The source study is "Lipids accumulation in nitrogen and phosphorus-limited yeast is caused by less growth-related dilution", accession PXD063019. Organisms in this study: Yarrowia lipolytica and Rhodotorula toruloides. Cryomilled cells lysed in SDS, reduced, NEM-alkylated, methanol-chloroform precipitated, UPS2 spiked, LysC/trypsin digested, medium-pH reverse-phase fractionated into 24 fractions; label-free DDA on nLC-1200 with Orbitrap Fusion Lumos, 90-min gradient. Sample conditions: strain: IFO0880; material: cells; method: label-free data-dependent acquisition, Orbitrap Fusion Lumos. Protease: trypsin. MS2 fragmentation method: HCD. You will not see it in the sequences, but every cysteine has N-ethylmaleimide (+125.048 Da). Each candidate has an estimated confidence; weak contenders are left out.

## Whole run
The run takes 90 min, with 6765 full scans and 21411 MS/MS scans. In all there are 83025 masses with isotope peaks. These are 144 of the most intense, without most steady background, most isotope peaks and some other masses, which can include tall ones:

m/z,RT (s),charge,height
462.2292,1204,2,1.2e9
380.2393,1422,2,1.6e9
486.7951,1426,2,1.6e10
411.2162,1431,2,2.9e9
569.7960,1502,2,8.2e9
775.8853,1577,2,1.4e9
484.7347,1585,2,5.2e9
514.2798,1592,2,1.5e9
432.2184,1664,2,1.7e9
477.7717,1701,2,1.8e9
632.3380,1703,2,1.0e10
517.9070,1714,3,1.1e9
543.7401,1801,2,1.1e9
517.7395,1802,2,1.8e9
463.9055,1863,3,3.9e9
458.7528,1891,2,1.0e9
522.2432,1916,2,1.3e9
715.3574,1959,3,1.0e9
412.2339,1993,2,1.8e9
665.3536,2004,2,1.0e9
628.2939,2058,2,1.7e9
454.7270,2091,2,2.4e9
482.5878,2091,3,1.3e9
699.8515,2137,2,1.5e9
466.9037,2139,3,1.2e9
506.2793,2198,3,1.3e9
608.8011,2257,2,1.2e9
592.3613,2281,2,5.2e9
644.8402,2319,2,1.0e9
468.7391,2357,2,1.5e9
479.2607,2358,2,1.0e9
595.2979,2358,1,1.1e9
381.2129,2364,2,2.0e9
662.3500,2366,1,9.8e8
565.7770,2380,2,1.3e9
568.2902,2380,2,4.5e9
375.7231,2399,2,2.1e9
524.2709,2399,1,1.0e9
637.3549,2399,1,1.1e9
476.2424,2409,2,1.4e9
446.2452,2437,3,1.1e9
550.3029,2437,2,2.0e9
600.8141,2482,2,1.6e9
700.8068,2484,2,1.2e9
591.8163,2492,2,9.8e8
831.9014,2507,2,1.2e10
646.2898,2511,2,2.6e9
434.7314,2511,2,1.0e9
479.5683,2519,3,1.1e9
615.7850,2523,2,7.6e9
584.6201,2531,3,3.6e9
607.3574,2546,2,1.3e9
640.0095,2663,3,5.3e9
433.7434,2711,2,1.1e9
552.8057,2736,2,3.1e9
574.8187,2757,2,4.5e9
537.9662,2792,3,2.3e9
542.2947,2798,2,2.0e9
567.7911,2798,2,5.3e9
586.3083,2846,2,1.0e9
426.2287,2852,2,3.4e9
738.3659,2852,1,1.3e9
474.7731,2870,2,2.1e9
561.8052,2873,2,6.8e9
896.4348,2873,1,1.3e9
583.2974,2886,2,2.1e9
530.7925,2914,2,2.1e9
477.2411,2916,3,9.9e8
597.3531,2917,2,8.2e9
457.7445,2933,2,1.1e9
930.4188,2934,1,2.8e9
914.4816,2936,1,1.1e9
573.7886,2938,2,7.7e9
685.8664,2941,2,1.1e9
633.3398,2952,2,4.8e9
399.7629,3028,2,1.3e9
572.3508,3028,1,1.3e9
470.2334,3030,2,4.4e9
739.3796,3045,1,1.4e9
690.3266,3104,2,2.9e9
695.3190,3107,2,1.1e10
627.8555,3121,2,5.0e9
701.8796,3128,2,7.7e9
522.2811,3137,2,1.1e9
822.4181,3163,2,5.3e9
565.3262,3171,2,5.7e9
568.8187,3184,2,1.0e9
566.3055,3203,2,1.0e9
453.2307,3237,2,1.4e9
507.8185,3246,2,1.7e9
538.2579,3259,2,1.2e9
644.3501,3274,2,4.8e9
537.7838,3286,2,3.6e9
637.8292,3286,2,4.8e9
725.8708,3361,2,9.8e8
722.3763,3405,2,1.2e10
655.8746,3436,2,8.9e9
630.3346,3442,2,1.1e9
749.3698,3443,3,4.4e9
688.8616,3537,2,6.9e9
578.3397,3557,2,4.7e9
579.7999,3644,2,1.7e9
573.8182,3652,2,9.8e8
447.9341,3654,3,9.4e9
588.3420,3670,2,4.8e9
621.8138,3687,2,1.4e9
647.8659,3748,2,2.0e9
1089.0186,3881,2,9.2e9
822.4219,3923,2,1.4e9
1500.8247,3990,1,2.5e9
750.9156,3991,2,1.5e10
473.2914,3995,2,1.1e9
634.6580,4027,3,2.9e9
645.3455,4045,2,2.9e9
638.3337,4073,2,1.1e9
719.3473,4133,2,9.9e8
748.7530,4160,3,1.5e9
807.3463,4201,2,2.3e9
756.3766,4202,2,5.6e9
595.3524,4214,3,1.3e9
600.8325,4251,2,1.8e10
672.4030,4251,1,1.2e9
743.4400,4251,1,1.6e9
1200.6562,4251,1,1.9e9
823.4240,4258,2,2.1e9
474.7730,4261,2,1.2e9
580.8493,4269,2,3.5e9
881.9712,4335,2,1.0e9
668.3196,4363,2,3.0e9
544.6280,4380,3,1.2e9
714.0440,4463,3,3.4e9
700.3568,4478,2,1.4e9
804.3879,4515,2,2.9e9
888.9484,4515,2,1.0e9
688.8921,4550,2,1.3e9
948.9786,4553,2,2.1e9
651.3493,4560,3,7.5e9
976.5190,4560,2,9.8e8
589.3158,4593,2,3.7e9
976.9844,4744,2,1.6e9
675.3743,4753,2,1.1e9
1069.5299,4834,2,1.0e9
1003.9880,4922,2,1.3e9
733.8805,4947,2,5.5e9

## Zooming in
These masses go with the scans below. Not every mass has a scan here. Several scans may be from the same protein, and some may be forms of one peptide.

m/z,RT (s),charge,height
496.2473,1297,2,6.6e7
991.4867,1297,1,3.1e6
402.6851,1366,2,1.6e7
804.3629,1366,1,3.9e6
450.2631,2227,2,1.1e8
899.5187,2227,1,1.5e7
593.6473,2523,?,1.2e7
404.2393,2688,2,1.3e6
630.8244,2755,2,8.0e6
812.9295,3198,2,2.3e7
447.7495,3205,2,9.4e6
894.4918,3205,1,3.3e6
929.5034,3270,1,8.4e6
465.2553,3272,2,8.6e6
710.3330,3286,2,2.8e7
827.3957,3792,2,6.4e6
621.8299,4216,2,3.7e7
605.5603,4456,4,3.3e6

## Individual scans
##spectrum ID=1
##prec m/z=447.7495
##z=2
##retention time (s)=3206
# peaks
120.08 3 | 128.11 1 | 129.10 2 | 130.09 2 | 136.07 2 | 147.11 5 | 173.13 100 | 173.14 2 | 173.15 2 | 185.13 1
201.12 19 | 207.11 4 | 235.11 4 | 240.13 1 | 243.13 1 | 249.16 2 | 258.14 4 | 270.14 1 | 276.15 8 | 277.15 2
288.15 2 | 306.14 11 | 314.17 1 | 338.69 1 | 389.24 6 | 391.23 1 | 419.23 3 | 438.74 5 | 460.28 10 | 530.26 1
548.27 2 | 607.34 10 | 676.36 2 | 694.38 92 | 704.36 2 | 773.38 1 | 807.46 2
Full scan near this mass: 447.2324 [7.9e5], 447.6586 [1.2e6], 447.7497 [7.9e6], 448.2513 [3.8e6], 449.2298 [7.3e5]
Fragment annotation:
120.08: imm. F
129.10: y1-H2O
130.09: y1-NH3
147.11: y1
173.13: a2
185.13: int AL
201.12: b2
207.11: int SF-CO
235.11: int SF
243.13: int LE
258.14: y2-H2O
270.14: b3-H2O
276.15: y2
288.15: b3
306.14: int SFA
314.17: int ALE
338.69: y6-H2O^2+
389.24: y3
419.23: int LSFA
438.74: parent-H2O^2+
460.28: y4
607.34: y5
676.36: y6-H2O
694.38: y6
807.46: y7
Ranked matches:
* SLSFALEK, 0.99
From: Phospholipid-transporting ATPase (RHTO0S_14e04478g, A0A061BC33)

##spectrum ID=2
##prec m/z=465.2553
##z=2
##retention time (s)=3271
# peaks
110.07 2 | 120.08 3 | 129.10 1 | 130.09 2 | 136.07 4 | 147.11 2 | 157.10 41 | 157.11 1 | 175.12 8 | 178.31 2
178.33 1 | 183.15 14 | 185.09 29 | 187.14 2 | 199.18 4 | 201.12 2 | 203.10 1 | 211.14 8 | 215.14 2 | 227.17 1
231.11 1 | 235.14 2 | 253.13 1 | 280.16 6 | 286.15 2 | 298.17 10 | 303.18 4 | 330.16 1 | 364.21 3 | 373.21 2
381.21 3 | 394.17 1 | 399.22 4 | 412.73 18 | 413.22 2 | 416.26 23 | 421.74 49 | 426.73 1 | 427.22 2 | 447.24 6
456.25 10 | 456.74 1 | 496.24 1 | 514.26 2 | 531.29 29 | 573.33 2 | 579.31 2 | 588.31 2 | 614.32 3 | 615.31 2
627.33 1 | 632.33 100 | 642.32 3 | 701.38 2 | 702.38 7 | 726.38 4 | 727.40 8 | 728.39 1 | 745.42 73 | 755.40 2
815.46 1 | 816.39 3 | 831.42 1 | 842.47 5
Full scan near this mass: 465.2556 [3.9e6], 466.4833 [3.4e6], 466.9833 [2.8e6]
Fragment annotation:
157.10: a2
175.12: y1
183.15: int PL-CO
185.09: b2
187.14: int LT-CO
211.14: int PL
215.14: int LT
280.16: b3-H2O
286.15: y2-NH3
298.17: b3
303.18: y2
330.16: int LTD
364.21: y6-H2O^2+
373.21: y6^2+
381.21: b4-H2O
399.22: b4
412.73: y7-H2O^2+
413.22: y7-NH3^2+
416.26: y3
421.74: y7^2+
427.22: int PLTD
456.25: parent-H2O^2+
456.74: parent-NH3^2+
496.24: b5-H2O
531.29: y4
614.32: y5-H2O
615.31: y5-NH3
627.33: b6
632.33: y5
727.40: y6-H2O
728.39: y6-NH3
745.42: y6
842.47: y7
Ranked matches:
* SPLTDLQR, 0.99
From: Cytochrome c oxidase assembly protein COX20, mitochondrial (FGENESH: predicted gene_14.169, A0A0K3CP41)

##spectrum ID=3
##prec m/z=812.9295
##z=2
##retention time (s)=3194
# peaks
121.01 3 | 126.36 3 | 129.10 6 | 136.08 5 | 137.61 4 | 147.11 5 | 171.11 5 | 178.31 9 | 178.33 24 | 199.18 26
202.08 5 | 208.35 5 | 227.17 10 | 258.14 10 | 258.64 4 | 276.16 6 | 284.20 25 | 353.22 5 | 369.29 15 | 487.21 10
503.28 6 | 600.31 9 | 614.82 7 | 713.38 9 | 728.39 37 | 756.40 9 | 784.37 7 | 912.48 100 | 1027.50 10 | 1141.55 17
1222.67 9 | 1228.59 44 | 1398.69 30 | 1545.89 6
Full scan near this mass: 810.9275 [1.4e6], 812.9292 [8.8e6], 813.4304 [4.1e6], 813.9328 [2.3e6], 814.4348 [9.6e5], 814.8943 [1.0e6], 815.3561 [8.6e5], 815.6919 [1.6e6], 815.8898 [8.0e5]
Fragment annotation:
129.10: y1-H2O
147.11: y1
171.11: int IG
199.18: a2
202.08: int SN
227.17: b2
258.14: y2-H2O
276.16: y2
284.20: b3
503.28: y4
713.38: b7
728.39: y7
756.40: y15^2+
912.48: y9
1027.50: y10
1141.55: y11
1228.59: y12
1398.69: y14
Ranked matches:
* IIGLSNDPSPGANIEK, 0.99
From: N(6)-L-threonylcarbamoyladenine synthase (FGENESH: predicted gene_5.292, A0A0K3CI45)

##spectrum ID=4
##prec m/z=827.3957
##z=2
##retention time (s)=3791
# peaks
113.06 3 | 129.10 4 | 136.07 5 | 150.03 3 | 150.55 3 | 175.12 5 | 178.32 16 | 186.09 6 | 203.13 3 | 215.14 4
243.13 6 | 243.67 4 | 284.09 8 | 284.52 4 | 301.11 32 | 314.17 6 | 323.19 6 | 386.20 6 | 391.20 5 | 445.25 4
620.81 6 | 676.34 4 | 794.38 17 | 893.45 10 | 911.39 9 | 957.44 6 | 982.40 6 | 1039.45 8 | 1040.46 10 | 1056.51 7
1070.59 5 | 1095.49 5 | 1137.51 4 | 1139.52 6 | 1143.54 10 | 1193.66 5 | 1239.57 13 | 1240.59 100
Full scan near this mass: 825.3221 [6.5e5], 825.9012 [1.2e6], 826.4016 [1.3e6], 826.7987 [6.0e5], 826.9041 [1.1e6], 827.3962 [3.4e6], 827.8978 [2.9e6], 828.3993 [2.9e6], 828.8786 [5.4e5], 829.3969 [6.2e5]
Fragment annotation:
136.07: imm. Y
175.12: y1
186.09: b2
284.09: b3-NH3
301.11: b3
445.25: y5
620.81: y12^2+
794.38: y8
893.45: y9
1056.51: y10
1143.54: y11
1240.59: y12
Ranked matches:
* GQDLPSYVSFDAAAGR, 0.99
From: NudC domain-containing protein 1 (FGENESH: predicted gene_5.604, A0A0K3CE39)

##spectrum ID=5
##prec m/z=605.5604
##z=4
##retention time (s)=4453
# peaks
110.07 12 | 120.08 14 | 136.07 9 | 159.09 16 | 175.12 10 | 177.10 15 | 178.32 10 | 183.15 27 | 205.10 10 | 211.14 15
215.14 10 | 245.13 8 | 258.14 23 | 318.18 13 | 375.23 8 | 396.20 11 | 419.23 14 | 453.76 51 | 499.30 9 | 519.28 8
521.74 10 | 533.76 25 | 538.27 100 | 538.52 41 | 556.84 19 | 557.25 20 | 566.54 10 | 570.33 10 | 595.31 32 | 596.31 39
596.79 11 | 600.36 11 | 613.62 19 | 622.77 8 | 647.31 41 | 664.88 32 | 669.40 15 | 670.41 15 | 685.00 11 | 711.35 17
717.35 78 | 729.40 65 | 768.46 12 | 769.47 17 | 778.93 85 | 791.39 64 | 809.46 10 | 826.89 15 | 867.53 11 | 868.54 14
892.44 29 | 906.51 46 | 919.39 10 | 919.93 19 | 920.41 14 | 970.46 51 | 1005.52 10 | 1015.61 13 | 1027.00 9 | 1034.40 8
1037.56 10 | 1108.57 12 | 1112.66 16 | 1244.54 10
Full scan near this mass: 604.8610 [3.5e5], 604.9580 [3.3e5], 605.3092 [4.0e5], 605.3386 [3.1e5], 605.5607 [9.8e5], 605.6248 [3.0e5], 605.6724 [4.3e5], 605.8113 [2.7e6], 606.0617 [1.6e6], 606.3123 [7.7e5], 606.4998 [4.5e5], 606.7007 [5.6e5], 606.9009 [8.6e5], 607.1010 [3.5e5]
Fragment annotation:
110.07: imm. H
136.07: imm. Y
159.09: imm. W
175.12: y1
245.13: y2-NH3
375.23: y3
453.76: y8^2+
519.28: y9^2+
538.27: y18^4+
538.52: y18^4+ iso1
566.54: y19^4+
613.62: y15^3+
647.31: y16^3+
685.00: y17^3+
717.35: y18^3+
809.46: y7
826.89: y14^2+
906.51: y8
919.93: y15^2+
970.46: y16^2+
1027.00: y17^2+
1037.56: y9
Ranked matches:
* VGLPLTWDEYHAMPPSHLISR, 0.99
From: Vacuolar assembling/sorting protein VPS16 (FGENESH: predicted gene_3.246, A0A0K3C891)

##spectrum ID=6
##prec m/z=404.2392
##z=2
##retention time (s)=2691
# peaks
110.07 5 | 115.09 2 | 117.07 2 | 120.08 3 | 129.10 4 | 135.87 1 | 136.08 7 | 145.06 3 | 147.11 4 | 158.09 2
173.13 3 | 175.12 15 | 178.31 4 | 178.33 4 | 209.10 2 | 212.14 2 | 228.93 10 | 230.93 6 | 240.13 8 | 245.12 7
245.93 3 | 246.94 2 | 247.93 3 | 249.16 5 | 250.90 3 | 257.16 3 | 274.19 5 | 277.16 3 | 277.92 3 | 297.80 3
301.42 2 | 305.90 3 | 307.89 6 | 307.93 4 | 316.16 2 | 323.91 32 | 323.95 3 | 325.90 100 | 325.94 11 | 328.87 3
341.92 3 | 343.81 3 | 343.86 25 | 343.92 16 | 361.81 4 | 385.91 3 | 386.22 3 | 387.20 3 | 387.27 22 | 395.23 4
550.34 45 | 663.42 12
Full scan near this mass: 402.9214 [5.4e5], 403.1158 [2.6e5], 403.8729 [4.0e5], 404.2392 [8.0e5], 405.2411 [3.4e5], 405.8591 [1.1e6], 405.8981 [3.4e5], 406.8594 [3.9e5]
Fragment annotation:
117.07: a2
136.08: imm. Y
145.06: b2
158.09: y1-NH3
175.12: y1
240.13: b3-H2O
257.16: y2-NH3
274.19: y2
387.27: y3
395.23: parent-H2O^2+
550.34: y4
663.42: y5
Ranked matches:
* GSLYLVR, 0.85
* other, 0.15
From: NudC domain-containing protein 1 (FGENESH: predicted gene_5.604, A0A0K3CE39)

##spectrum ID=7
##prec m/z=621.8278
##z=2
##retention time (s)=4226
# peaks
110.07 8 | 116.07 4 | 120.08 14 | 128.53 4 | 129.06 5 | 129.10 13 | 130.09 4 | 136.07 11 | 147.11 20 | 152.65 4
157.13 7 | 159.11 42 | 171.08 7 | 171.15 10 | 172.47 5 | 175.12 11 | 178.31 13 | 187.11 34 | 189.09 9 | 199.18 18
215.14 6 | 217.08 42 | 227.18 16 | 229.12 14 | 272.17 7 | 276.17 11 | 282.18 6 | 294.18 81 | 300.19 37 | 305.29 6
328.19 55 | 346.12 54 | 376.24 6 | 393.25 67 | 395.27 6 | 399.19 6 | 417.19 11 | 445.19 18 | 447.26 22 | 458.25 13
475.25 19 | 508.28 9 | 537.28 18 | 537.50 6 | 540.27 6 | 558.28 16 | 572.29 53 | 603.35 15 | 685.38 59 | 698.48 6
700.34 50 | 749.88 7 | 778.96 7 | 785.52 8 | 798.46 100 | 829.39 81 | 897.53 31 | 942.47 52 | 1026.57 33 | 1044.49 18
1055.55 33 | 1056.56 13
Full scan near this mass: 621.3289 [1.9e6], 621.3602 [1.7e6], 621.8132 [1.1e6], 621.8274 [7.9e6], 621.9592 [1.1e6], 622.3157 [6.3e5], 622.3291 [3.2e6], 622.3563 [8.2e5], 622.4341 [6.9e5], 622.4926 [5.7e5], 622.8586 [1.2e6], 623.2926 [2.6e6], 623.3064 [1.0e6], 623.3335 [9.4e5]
Fragment annotation:
116.07: y1
189.09: a2
217.08: b2
272.17: y2
346.12: b3
445.19: b4
458.25: y3
540.27: b5-H2O
558.28: b5
572.29: y4
685.38: y5
798.46: y6
897.53: y7
1026.57: y8
Ranked matches:
* TDEVLINWRP, 0.99
From: N(6)-L-threonylcarbamoyladenine synthase (FGENESH: predicted gene_5.292, A0A0K3CI45)

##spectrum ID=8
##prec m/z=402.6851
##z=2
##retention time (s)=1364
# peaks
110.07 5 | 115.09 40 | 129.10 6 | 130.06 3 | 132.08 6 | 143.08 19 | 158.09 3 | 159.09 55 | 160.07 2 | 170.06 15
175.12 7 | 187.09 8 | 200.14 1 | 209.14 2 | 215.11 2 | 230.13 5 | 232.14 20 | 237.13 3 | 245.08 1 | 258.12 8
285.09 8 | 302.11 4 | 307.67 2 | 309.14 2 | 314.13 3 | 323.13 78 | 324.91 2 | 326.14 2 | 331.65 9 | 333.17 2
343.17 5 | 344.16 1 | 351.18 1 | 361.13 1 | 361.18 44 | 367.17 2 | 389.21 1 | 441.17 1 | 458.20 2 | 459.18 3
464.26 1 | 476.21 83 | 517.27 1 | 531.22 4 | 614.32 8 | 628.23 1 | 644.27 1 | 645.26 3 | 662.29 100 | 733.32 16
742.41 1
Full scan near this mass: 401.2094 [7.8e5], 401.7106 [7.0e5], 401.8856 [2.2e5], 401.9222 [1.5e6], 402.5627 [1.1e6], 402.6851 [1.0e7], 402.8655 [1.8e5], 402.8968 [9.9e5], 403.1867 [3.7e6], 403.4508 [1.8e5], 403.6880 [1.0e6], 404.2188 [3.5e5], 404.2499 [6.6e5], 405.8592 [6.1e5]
Fragment annotation:
115.09: a2
143.08: b2
158.09: y1-NH3
159.09: imm. W
175.12: y1
215.11: y2-NH3
230.13: int AW-CO
232.14: y2
245.08: int DE
258.12: int AW
302.11: int WD
323.13: y5-NH3^2+
331.65: y5^2+
343.17: y3-H2O
344.16: y3-NH3
361.18: y3
367.17: y6^2+
458.20: y4-H2O
459.18: y4-NH3
476.21: y4
644.27: y5-H2O
645.26: y5-NH3
662.29: y5
733.32: y6
Ranked matches:
* AAWDEGR, 0.98
From: Carbonic anhydrase (FGENESH: predicted gene_2.588, A0A0K3C9H9)

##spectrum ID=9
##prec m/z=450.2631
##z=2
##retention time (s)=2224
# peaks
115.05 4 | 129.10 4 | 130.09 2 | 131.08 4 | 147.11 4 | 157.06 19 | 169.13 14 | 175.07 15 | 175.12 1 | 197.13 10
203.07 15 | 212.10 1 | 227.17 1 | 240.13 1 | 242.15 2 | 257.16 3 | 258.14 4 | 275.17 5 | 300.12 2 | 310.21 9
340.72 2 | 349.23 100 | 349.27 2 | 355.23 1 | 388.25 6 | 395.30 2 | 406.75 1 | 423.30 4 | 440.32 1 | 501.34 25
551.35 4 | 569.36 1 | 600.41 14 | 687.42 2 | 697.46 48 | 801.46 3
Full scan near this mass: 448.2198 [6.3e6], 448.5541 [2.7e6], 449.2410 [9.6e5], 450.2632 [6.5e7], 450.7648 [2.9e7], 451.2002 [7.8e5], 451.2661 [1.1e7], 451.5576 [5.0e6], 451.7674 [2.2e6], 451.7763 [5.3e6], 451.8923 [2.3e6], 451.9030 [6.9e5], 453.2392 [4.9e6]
Fragment annotation:
129.10: y1-H2O
130.09: y1-NH3
147.11: y1
169.13: int PV-CO
175.07: a2
197.13: int PV
203.07: b2
227.17: int LL
242.15: int LQ
257.16: y2-H2O
258.14: y2-NH3
275.17: y2
300.12: b3
310.21: int PVL
340.72: y6-NH3^2+
349.23: y6^2+
355.23: int LLQ
388.25: y3
406.75: y7^2+
423.30: int PVLL
501.34: y4
551.35: int PVLLQ
600.41: y5
697.46: y6
Ranked matches:
* SDPVLLQK, 0.99
From: Carbonic anhydrase (FGENESH: predicted gene_2.588, A0A0K3C9H9)

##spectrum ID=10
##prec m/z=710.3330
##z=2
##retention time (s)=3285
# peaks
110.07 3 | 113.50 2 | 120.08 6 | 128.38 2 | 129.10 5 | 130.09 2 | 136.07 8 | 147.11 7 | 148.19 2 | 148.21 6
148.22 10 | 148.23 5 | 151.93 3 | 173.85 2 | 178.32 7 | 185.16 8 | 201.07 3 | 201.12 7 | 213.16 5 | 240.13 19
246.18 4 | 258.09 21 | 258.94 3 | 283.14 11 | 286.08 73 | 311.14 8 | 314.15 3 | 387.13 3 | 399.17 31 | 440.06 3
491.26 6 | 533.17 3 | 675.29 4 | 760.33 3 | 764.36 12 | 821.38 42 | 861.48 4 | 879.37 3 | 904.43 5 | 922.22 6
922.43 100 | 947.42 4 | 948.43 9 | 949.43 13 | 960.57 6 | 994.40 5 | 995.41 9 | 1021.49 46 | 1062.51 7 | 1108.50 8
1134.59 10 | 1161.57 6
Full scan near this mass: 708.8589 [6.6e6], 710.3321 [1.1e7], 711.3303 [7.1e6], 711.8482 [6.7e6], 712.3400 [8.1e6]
Fragment annotation:
129.10: y1-H2O
130.09: y1-NH3
147.11: y1
185.16: int IV-CO
201.12: int VT
213.16: int IV
246.18: y2
258.09: a2
286.08: b2
399.17: b3
491.26: y4
764.36: y7
821.38: y8
922.43: y9
1021.49: y10
1134.59: y11
Ranked matches:
* GCIVTGGTDNMVK, 0.99
From: BY PROTMAP: gi|342320437|gb|EGU12377.1| Transducin family protein/WD-40 repeat family protein [Rhodotorula glutinis ATCC 204091] (FGENESH: predicted gene_7.357, A0A0K3CLM5)

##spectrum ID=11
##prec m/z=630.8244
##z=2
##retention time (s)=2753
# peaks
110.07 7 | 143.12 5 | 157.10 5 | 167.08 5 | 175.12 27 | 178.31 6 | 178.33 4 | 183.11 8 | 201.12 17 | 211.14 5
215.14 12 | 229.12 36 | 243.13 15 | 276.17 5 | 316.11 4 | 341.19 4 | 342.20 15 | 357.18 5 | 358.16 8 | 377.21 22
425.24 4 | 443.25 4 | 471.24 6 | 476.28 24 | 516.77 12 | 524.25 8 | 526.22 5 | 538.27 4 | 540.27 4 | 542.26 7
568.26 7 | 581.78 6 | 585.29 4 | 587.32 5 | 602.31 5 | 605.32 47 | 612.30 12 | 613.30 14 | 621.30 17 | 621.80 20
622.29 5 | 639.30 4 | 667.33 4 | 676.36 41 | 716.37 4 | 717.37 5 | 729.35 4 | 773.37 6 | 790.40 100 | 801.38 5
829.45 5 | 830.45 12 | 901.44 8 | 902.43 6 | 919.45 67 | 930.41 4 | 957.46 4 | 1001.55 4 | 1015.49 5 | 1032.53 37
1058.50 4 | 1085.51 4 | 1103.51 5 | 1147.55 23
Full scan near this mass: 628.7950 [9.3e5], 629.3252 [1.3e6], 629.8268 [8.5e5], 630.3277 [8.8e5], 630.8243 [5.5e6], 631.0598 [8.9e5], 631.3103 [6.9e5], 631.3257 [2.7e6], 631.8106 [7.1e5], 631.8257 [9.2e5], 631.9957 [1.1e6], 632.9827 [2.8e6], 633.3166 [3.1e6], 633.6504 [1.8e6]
Fragment annotation:
175.12: y1
201.12: a2
215.14: int LE-CO
229.12: b2
243.13: int LE
276.17: y2
342.20: b3
357.18: int LEN
358.16: int DLE
377.21: y3
443.25: a4
471.24: b4
476.28: y4
516.77: y9^2+
568.26: b5-NH3
585.29: b5
587.32: y5-H2O
605.32: y5
639.30: b6-NH3
676.36: y6
773.37: y7-NH3
790.40: y7
901.44: y8-H2O
919.45: y8
1032.53: y9
1147.55: y10
Ranked matches:
* LDLENAEVTTR, 0.99
From: Chromatin modification-related protein (Rt10032_c01g0017, A0A511K6M7)

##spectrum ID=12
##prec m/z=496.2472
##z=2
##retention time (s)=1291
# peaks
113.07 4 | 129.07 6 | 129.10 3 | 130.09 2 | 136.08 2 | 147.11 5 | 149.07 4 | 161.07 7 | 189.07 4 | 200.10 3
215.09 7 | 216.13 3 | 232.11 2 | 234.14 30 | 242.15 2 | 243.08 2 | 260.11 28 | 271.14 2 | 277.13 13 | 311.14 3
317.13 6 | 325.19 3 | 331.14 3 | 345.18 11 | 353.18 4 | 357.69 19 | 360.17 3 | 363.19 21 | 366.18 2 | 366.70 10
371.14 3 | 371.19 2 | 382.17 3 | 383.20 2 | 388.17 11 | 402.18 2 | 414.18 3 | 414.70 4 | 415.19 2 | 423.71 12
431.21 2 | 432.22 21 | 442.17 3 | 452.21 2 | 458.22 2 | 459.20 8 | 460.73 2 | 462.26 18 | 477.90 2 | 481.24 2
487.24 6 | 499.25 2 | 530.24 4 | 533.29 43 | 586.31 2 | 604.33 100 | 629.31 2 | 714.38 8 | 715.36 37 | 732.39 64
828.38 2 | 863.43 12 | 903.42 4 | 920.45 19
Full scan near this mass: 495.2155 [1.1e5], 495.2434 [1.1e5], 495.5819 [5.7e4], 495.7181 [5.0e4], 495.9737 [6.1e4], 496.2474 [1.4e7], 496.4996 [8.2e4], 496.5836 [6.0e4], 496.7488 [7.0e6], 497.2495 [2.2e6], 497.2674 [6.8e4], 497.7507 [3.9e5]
Fragment annotation:
129.07: b2
129.10: y1-H2O
130.09: y1-NH3
147.11: y1
161.07: int GM-CO
189.07: int GM
200.10: int QA
216.13: y2-H2O
232.11: a3
234.14: y2
242.15: int AAV
260.11: b3
271.14: int QAA
317.13: int GMQ
331.14: int MQA
345.18: y3-H2O
357.69: y7-H2O^2+
360.17: a4
363.19: y3
366.70: y7^2+
371.14: b4-NH3
371.19: int AAVE
388.17: b4
402.18: int MQAA
423.71: y8-NH3^2+
431.21: a5
432.22: y8^2+
442.17: b5-NH3
452.21: y9-NH3^2+
459.20: b5
460.73: y9^2+
462.26: y4
487.24: parent-H2O^2+
530.24: b6
533.29: y5
604.33: y6
629.31: b7
714.38: y7-H2O
715.36: y7-NH3
732.39: y7
863.43: y8
903.42: y9-NH3
920.45: y9
Ranked matches:
* AGMQAAVESK, 0.99
From: Carbonic anhydrase (FGENESH: predicted gene_2.588, A0A0K3C9H9)

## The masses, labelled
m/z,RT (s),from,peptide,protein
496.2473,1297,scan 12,AGMQAAVESK,Carbonic anhydrase (A0A0K3C9H9)
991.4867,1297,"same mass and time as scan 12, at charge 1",AGMQAAVESK,Carbonic anhydrase (A0A0K3C9H9)
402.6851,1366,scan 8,AAWDEGR,Carbonic anhydrase (A0A0K3C9H9)
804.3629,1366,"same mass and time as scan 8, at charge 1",AAWDEGR,Carbonic anhydrase (A0A0K3C9H9)
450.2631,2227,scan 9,SDPVLLQK,Carbonic anhydrase (A0A0K3C9H9)
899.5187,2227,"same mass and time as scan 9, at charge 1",SDPVLLQK,Carbonic anhydrase (A0A0K3C9H9)
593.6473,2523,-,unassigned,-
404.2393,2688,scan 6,GSLYLVR,NudC domain-containing protein 1 (A0A0K3CE39)
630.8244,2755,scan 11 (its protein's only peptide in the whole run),LDLENAEVTTR,Chromatin modification-related protein (A0A511K6M7) (rests on one peptide)
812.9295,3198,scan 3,IIGLSNDPSPGANIEK,N(6)-L-threonylcarbamoyladenine synthase (A0A0K3CI45)
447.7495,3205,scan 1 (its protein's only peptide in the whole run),SLSFALEK,Phospholipid-transporting ATPase (A0A061BC33) (rests on one peptide)
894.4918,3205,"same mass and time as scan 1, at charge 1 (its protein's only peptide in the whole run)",SLSFALEK,Phospholipid-transporting ATPase (A0A061BC33) (rests on one peptide)
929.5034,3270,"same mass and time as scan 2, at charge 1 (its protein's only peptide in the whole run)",SPLTDLQR,"Cytochrome c oxidase assembly protein COX20, mitochondrial (A0A0K3CP41) (rests on one peptide)"
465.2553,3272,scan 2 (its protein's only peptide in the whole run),SPLTDLQR,"Cytochrome c oxidase assembly protein COX20, mitochondrial (A0A0K3CP41) (rests on one peptide)"
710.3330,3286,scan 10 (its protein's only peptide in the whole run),GCIVTGGTDNMVK,BY PROTMAP: gi|342320437|gb|EGU12377.1| Transducin family protein/WD-40 repeat family protein [Rhodotorula glutinis ATCC 204091] (A0A0K3CLM5) (rests on one peptide)
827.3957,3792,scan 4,GQDLPSYVSFDAAAGR,NudC domain-containing protein 1 (A0A0K3CE39)
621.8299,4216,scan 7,TDEVLINWRP,N(6)-L-threonylcarbamoyladenine synthase (A0A0K3CI45)
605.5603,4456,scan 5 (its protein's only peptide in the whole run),VGLPLTWDEYHAMPPSHLISR,Vacuolar assembling/sorting protein VPS16 (A0A0K3C891) (rests on one peptide)

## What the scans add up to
- Scans 3 and 7: 2 peptides of N(6)-L-threonylcarbamoyladenine synthase (FGENESH: predicted gene_5.292, A0A0K3CI45). These scans cover residues 203-218 and 439-448 of its 448 residues.
- Scans 4 and 6: 2 peptides of NudC domain-containing protein 1 (FGENESH: predicted gene_5.604, A0A0K3CE39). These scans cover residues 141-147 and 253-268 of its 700 residues.
- Scans 8, 9 and 12: 3 peptides of Carbonic anhydrase (FGENESH: predicted gene_2.588, A0A0K3C9H9). These scans cover residues 25-32, 110-119 and 191-197 of its 243 residues.